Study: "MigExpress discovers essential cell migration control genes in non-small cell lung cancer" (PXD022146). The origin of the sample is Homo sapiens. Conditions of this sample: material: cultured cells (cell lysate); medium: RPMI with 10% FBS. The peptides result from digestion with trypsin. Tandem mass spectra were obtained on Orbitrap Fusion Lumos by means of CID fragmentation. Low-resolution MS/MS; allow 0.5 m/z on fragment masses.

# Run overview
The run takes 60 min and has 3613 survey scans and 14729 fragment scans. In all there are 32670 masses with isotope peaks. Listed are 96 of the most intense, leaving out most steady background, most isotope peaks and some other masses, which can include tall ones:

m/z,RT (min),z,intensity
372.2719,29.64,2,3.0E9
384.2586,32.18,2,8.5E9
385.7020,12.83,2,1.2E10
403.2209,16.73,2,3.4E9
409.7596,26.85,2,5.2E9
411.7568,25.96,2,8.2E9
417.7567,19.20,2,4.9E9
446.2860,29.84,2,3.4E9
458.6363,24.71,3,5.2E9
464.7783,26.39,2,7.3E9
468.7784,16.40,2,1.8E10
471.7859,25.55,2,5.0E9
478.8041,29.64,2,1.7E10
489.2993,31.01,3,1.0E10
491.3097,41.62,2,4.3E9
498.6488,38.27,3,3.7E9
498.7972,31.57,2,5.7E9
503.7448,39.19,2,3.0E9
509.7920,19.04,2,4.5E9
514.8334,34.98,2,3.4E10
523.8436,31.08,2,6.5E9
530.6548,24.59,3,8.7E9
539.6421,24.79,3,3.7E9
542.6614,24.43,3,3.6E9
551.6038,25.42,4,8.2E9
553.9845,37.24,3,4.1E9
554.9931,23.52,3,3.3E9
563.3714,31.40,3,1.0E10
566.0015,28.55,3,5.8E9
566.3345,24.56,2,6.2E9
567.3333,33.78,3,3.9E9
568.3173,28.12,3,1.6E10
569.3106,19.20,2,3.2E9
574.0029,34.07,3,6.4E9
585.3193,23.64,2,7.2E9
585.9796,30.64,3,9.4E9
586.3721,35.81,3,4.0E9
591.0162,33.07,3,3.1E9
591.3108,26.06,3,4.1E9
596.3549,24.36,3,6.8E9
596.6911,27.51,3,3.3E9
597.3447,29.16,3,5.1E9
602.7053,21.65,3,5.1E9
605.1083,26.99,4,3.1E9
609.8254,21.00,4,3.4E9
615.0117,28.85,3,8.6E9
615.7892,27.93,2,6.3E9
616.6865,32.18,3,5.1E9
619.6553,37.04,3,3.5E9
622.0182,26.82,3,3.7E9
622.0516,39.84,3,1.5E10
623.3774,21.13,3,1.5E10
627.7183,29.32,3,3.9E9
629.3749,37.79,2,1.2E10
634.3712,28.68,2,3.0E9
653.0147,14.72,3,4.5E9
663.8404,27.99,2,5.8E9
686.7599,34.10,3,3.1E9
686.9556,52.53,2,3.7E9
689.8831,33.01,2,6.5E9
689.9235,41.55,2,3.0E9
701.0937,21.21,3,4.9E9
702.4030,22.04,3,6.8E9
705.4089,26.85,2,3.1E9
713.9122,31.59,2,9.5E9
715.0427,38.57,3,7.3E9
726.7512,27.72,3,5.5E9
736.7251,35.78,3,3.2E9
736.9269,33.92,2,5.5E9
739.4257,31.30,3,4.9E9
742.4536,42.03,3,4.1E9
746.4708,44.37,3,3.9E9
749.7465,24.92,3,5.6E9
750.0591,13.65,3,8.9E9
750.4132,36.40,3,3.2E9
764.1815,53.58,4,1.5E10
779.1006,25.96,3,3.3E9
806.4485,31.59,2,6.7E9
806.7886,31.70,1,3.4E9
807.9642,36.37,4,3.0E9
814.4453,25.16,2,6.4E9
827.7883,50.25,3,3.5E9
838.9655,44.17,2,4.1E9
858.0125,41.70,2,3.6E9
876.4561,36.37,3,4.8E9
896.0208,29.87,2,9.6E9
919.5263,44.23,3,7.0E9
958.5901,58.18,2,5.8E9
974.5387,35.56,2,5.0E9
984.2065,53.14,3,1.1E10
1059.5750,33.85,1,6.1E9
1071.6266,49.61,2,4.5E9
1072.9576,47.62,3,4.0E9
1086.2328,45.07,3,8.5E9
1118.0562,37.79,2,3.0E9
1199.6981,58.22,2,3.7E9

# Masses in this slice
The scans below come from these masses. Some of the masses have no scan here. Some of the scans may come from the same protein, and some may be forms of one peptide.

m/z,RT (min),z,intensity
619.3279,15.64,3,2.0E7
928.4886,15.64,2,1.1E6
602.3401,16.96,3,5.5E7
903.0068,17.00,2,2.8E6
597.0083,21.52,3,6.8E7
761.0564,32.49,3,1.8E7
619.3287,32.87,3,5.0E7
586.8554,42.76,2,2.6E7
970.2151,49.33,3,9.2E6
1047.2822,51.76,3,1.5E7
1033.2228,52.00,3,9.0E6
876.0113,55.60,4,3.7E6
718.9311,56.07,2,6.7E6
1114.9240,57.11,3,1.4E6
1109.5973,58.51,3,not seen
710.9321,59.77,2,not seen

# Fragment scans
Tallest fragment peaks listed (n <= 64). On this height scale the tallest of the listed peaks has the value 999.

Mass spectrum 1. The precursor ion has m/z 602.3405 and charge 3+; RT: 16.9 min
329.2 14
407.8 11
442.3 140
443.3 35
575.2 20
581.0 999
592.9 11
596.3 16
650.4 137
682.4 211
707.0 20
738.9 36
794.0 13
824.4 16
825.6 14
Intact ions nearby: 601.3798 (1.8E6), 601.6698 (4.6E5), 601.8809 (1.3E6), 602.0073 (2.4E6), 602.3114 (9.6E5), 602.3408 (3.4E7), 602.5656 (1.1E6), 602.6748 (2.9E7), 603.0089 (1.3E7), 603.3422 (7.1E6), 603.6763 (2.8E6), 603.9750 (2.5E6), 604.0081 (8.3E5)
Top hit: (tmt)-VK(tmt)QASM(ox)EDIPGR (prob. 90%)
From: Latexin (LXN, Q9BS40)
Identified fragments: b8 2+ at 682.4, y4 at 442.3

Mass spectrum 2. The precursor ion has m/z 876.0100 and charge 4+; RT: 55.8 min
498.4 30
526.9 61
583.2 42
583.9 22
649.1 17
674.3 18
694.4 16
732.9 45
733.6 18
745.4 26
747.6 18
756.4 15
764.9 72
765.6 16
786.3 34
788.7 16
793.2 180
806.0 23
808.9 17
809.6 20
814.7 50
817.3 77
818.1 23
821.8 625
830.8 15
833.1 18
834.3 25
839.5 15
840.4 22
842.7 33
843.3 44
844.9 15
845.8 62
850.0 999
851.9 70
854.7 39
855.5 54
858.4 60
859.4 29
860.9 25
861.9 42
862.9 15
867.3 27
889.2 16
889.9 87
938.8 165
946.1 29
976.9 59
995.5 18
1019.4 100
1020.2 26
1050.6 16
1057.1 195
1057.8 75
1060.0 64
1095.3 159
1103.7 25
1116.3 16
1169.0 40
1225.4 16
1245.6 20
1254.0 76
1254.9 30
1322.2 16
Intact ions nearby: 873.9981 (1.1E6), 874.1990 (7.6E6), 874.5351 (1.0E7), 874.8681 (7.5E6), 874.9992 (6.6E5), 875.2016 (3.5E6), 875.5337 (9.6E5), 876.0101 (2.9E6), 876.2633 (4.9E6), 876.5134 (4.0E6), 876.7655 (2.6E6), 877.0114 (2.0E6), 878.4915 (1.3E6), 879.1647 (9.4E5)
Top hit: (tmt)-TTIEAIHGLMSQVIK(tmt)DK(tmt)LFNQINIS (prob. 99%)
From: COP9 signalosome complex subunit 5 (COPS5, Q92905)
Identified fragments: b22 3+ at 1057.1, b19 3+ at 938.8, b23 3+ at 1095.3, b21 3+ at 1019.4, b18 3+ or y11 2+ at 889.9, y18 2+ at 1254.0, b8 2+ at 526.9, b6 at 858.4, b7 2+ at 498.4, b6 isotope at 859.4, y12 2+ at 946.1, b5 at 745.4, b13 2+ at 806.0, b6-H2O at 840.4

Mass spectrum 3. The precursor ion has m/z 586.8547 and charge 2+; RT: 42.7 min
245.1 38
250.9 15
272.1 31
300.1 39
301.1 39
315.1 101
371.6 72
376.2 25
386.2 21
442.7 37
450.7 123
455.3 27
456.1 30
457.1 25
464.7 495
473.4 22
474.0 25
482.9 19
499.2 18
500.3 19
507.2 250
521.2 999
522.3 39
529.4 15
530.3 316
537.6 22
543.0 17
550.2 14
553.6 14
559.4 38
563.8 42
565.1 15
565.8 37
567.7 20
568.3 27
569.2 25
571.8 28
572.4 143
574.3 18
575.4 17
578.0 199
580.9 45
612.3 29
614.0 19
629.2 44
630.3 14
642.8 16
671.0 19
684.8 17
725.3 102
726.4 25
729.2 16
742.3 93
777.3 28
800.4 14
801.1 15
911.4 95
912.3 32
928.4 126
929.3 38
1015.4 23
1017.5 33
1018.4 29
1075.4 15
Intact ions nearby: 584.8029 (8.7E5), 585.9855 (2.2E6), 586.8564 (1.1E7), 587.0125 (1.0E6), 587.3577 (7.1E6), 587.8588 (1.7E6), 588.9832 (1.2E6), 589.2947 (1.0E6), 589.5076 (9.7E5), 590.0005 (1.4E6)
Top hit: unassigned

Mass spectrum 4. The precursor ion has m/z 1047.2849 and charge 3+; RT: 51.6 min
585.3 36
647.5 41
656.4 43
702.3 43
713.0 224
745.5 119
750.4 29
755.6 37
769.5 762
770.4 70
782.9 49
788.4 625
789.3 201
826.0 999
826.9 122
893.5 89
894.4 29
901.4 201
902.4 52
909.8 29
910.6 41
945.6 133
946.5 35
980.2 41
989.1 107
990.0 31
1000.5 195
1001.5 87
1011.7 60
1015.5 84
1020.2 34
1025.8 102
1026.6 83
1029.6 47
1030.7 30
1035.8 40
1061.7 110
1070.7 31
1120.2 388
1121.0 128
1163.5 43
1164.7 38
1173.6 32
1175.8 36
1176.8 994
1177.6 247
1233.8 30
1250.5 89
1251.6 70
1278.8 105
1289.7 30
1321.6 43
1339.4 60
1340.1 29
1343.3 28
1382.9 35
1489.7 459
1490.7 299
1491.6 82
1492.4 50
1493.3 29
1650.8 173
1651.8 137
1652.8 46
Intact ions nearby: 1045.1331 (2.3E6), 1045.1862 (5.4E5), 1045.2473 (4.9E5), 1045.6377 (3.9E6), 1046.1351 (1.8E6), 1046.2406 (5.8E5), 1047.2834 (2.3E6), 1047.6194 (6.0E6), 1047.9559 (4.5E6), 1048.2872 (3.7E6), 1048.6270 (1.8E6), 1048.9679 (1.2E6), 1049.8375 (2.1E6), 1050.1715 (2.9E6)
Top hit: (tmt)-SLVHAGVPASYLLIPAASYVLPEVSK(tmt) (prob. 99%)
From: Translation initiation factor eIF2B subunit delta (EIF2B4, Q9UI10)
Identified fragments: b14 2+ at 826.0, b21 2+ at 1176.8, b13 2+ at 769.5, y5 at 788.4, y12 at 1489.7, b20 2+ at 1120.2, y12 isotope at 1490.7, b12 2+ at 713.0, y5 isotope at 789.3, y6 at 901.4, y7 at 1000.5, b14 at 1650.8, b14 isotope at 1651.8, b17 2+ at 945.6, y12 2+ at 745.5, b19-H2O 2+ or b9 at 1061.7, b18 2+ at 989.1, b7 at 893.5, y9 at 1250.5, y7 isotope at 1001.5, y9 isotope at 1251.6, b24 2+ at 1339.4, y6 isotope at 902.4, y8 at 1163.5, b11 2+ at 656.4, y10 at 1321.6, b25 2+ at 1382.9, y20 2+ at 1173.6, b19 2+ at 1070.7, b23 2+ at 1289.7, b7 isotope at 894.4

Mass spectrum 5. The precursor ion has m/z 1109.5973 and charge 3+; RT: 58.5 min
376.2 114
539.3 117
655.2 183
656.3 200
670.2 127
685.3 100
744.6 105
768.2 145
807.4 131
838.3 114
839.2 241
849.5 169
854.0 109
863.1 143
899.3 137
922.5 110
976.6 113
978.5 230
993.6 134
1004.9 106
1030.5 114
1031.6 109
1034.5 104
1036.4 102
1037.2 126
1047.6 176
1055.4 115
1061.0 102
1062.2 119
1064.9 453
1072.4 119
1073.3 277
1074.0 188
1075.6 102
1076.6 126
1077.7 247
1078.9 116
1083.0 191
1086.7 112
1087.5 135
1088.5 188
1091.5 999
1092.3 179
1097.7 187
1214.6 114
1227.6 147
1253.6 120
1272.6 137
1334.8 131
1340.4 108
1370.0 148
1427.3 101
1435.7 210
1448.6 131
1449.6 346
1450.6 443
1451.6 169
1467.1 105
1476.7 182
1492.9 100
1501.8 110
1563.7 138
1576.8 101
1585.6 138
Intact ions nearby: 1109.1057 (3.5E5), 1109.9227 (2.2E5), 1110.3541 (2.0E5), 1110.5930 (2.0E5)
Top hit: (tmt)-LDNLTLMEINTSGTFLTQALNHMYK(tmt) (prob. 99%)
From: DNA replication complex GINS protein PSF2 (GINS2, Q9Y248)
Identified fragments: y23 2+ at 1435.7, y7-NH3 at 1088.5, b24 2+ at 1476.7, b17 2+ at 1047.6, b9 at 1272.6, y7-H2O at 1087.5, y9 at 1334.8, y4 at 807.4, y3 at 670.2, y2 at 539.3, y19 2+ at 1214.6, b7 at 1030.5, y1 at 376.2, y6 at 1034.5, y11-H2O at 1576.8, y24 2+ at 1492.9, b4 at 685.3

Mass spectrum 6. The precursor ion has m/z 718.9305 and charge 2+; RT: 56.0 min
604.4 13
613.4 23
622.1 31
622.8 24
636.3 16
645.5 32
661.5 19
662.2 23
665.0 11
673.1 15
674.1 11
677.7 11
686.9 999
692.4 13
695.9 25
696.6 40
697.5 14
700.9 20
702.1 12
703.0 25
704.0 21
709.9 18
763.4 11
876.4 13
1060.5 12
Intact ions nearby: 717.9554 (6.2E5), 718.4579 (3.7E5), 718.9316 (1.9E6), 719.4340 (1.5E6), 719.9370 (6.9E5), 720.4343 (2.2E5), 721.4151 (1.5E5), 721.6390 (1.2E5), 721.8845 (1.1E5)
Top hit: (tmt)-M(ox)ALLATVLGRF (prob. 90%)
From: Multifunctional protein CAD (CAD, P27708)
Identified fragments: none made

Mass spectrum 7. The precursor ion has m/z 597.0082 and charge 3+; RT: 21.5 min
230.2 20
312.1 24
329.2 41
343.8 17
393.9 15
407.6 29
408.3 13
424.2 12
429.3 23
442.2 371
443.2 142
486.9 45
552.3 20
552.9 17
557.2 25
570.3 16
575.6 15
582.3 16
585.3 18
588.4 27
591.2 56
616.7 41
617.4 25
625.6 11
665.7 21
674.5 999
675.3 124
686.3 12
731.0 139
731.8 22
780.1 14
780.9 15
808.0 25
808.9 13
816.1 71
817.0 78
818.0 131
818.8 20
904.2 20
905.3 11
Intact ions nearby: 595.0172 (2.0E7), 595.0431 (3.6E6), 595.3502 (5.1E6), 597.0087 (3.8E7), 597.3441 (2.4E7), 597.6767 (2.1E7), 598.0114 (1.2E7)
Top hit: (tmt)-VK(tmt)QASMEDIPGR (prob. 99%)
From: Latexin (LXN, Q9BS40)
Identified fragments: b8 2+ at 674.5, y4 at 442.2, y11 2+ or b9 2+ at 731.0, b5 2+ at 486.9, b7 2+ at 616.7, b11 2+ at 808.0, y5 at 557.2, y3-NH3 at 312.1, y8 at 904.2, y6 at 686.3, y8 isotope at 905.3

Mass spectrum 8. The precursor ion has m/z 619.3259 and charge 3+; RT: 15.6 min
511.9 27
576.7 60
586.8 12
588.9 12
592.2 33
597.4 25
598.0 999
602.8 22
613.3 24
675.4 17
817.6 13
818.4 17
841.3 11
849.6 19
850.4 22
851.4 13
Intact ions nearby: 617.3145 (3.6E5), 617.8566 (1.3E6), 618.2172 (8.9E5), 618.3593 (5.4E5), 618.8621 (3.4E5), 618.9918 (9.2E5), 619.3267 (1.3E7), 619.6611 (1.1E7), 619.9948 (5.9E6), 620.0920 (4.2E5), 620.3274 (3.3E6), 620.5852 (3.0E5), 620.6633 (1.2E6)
Top hit: (tmt)-FK(tmt)QC(cam)PTENM(ox)AR (prob. 90%)
From: U4/U6 small nuclear ribonucleoprotein Prp3 (PRPF3, O43395)
Identified fragments: b4 2+ at 511.9

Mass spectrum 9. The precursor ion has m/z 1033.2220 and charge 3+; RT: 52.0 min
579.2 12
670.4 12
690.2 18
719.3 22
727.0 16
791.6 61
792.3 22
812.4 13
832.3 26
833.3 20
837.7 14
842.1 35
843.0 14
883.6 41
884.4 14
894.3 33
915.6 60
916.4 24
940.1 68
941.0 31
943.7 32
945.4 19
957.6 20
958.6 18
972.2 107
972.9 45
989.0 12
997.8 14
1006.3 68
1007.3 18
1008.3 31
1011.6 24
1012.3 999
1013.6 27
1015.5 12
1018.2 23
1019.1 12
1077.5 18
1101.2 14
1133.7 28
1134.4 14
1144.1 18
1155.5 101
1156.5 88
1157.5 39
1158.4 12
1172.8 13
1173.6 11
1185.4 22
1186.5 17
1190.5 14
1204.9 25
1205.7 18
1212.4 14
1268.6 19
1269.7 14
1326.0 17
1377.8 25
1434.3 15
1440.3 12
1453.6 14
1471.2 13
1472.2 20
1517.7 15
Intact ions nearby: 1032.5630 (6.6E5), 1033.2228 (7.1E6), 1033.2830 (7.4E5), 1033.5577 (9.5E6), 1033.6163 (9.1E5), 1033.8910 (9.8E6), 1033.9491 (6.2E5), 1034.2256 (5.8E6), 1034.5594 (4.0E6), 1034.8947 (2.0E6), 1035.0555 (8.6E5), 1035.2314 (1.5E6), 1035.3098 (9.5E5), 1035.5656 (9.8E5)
Top hit: (tmt)-C(cam)GSRPPPGFPGLETM(ox)LPLLLTAVSEGR (prob. 99%)
From: Multifunctional protein CAD (CAD, P27708)
Identified fragments: b17-NH3 2+ at 1012.3, b16 2+ at 972.2, y11 at 1155.5, y11 isotope at 1156.5, b13 2+ at 791.6, b15 2+ at 915.6, b14 2+ at 842.1, b19 2+ at 1133.7, y8 at 832.3, b9 at 1185.4, y7 at 719.3, b9 isotope at 1186.5

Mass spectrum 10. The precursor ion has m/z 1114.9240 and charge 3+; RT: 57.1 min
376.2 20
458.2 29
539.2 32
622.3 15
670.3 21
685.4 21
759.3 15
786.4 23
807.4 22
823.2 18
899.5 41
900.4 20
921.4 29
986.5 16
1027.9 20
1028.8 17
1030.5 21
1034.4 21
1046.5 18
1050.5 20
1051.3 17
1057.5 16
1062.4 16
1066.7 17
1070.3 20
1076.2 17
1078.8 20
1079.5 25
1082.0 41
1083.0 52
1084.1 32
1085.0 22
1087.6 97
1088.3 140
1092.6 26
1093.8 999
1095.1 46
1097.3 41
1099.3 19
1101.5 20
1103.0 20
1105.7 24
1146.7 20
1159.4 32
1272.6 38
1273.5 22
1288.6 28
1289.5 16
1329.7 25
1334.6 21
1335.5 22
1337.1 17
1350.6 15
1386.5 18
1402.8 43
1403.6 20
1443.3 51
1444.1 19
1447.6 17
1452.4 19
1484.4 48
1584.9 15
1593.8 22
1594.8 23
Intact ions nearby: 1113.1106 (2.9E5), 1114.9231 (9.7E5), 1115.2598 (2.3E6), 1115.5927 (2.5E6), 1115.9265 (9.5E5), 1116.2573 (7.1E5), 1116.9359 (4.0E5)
Compared with scan 5, this peptide measures about 15.98 Da heavier. The peaks in common include scan 5's b4, y1, y2, y3, y4, y6 and y9. Moved by the same mass, divided by the ion's charge: that scan's b9 to 1288.6, b24 2+ to 1484.4, y23 2+ to 1443.3.
Top hit: (tmt)-LDNLTLM(ox)EINTSGTFLTQALNHMYK(tmt) (prob. 99%)
From: DNA replication complex GINS protein PSF2 (GINS2, Q9Y248)
Identified fragments: y7-NH3 at 1088.3, y7-H2O at 1087.6, y23 2+ at 1443.3, b24 2+ at 1484.4, b6 at 899.5, y2 at 539.2, b2 at 458.2, y5 at 921.4, b9 at 1288.6, y21 2+ at 1329.7, y7 at 1105.7, b5 at 786.4, y11 at 1594.8, y4 at 807.4, y9 isotope at 1335.5, y9 at 1334.6, y6 at 1034.4, y3 at 670.3, b4 at 685.4, y1 at 376.2, b6 isotope at 900.4, b9 isotope at 1289.5

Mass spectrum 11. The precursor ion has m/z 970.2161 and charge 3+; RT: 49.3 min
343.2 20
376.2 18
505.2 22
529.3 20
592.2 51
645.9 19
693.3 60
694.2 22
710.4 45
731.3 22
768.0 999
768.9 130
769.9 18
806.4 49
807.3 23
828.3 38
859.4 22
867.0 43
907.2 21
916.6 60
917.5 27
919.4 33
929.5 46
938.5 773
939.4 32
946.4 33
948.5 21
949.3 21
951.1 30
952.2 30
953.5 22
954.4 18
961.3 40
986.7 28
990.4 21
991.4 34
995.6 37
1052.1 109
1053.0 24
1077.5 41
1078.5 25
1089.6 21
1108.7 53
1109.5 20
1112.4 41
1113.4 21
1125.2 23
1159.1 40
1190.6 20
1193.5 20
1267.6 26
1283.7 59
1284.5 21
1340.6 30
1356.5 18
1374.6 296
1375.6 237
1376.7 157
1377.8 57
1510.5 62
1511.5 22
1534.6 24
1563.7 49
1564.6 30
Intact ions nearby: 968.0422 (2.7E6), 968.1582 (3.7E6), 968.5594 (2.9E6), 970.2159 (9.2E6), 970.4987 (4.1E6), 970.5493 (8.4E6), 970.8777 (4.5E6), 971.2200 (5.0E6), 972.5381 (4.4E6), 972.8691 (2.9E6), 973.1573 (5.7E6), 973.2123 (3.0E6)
Top hit: (tmt)-LWMAAMK(tmt)EDPTVSALLTSEK(tmt) (prob. 99%)
From: Glutathione S-transferase omega-1 (GSTO1, P78417)
Identified fragments: b9 2+ at 768.0, y11 at 1374.6, y11 isotope at 1375.6, b15 2+ at 1052.1, b12 2+ at 916.6, y4 at 693.3, y19 2+ at 1283.7, b16 2+ at 1108.7, y3 at 592.2, y5 at 806.4, b8 2+ at 710.4, b11 2+ at 867.0, y8 at 1077.5, b17 2+ at 1159.1, b14 2+ at 995.6, y6 at 919.4, y8 isotope at 1078.5, b9 at 1534.6, y17 2+ at 1125.2, y4 isotope at 694.2, b4 at 731.3, y2 at 505.2, y16 2+ at 1089.6, y7 at 990.4, y18 2+ at 1190.6, b1 at 343.2, b2 at 529.3, y1 at 376.2

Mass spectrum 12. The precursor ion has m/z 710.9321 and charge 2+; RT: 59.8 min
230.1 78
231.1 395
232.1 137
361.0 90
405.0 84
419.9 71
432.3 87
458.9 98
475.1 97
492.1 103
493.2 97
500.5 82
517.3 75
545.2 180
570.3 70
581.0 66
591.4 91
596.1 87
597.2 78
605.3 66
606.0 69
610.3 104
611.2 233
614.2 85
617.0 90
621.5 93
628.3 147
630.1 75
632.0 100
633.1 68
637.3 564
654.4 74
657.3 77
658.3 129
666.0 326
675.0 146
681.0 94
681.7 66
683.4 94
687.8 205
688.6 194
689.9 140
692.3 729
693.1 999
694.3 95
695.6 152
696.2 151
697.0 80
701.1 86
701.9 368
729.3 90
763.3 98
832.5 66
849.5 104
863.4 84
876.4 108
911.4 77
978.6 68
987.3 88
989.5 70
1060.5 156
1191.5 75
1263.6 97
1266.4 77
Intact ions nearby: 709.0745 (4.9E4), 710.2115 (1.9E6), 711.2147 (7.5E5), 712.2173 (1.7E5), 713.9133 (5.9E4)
Top hit: (tmt)-MALLATVLGRF (prob. 99%)
From: Multifunctional protein CAD (CAD, P27708)
Identified fragments: y6 at 692.3, p-H2O 2+ at 701.9, b3 at 545.2, y10 at 1060.5, b10 2+ at 628.3, b4 at 658.3, y8 at 876.4, y4 at 492.1, y7 at 763.3, y5 at 591.4, b1 at 361.0, b5 at 729.3, b2 at 432.3, b7-H2O at 911.4, a3 at 517.3, y9 at 989.5

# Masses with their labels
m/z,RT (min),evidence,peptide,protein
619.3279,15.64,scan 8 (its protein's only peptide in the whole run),(tmt)-FK(tmt)QC(cam)PTENM(ox)AR,PRPF3 (rests on one peptide)
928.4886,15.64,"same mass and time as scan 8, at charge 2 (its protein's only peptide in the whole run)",(tmt)-FK(tmt)QC(cam)PTENM(ox)AR,PRPF3 (rests on one peptide)
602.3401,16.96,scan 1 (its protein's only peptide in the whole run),(tmt)-VK(tmt)QASM(ox)EDIPGR,LXN (rests on one peptide)
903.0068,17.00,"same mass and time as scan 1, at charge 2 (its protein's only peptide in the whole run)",(tmt)-VK(tmt)QASM(ox)EDIPGR,LXN (rests on one peptide)
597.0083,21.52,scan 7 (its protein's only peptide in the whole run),(tmt)-VK(tmt)QASMEDIPGR,LXN (rests on one peptide)
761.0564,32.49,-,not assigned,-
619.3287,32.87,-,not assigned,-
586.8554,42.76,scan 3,not assigned,-
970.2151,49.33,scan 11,(tmt)-LWMAAMK(tmt)EDPTVSALLTSEK(tmt),GSTO1
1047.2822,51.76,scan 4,(tmt)-SLVHAGVPASYLLIPAASYVLPEVSK(tmt),EIF2B4
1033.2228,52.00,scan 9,(tmt)-C(cam)GSRPPPGFPGLETM(ox)LPLLLTAVSEGR,CAD
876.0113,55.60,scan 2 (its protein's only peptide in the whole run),(tmt)-TTIEAIHGLMSQVIK(tmt)DK(tmt)LFNQINIS,COPS5 (rests on one peptide)
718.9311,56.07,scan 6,(tmt)-M(ox)ALLATVLGRF,CAD
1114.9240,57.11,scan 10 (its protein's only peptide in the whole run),(tmt)-LDNLTLM(ox)EINTSGTFLTQALNHMYK(tmt),GINS2 (rests on one peptide)
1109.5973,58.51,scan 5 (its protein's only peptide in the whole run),(tmt)-LDNLTLMEINTSGTFLTQALNHMYK(tmt),GINS2 (rests on one peptide)
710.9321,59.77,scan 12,(tmt)-MALLATVLGRF,CAD

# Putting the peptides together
- Scans 6, 9 and 12: 2 peptides of Multifunctional protein CAD (CAD, P27708). These scans cover residues 1696-1722 and 2215-2225 of its 2225 residues.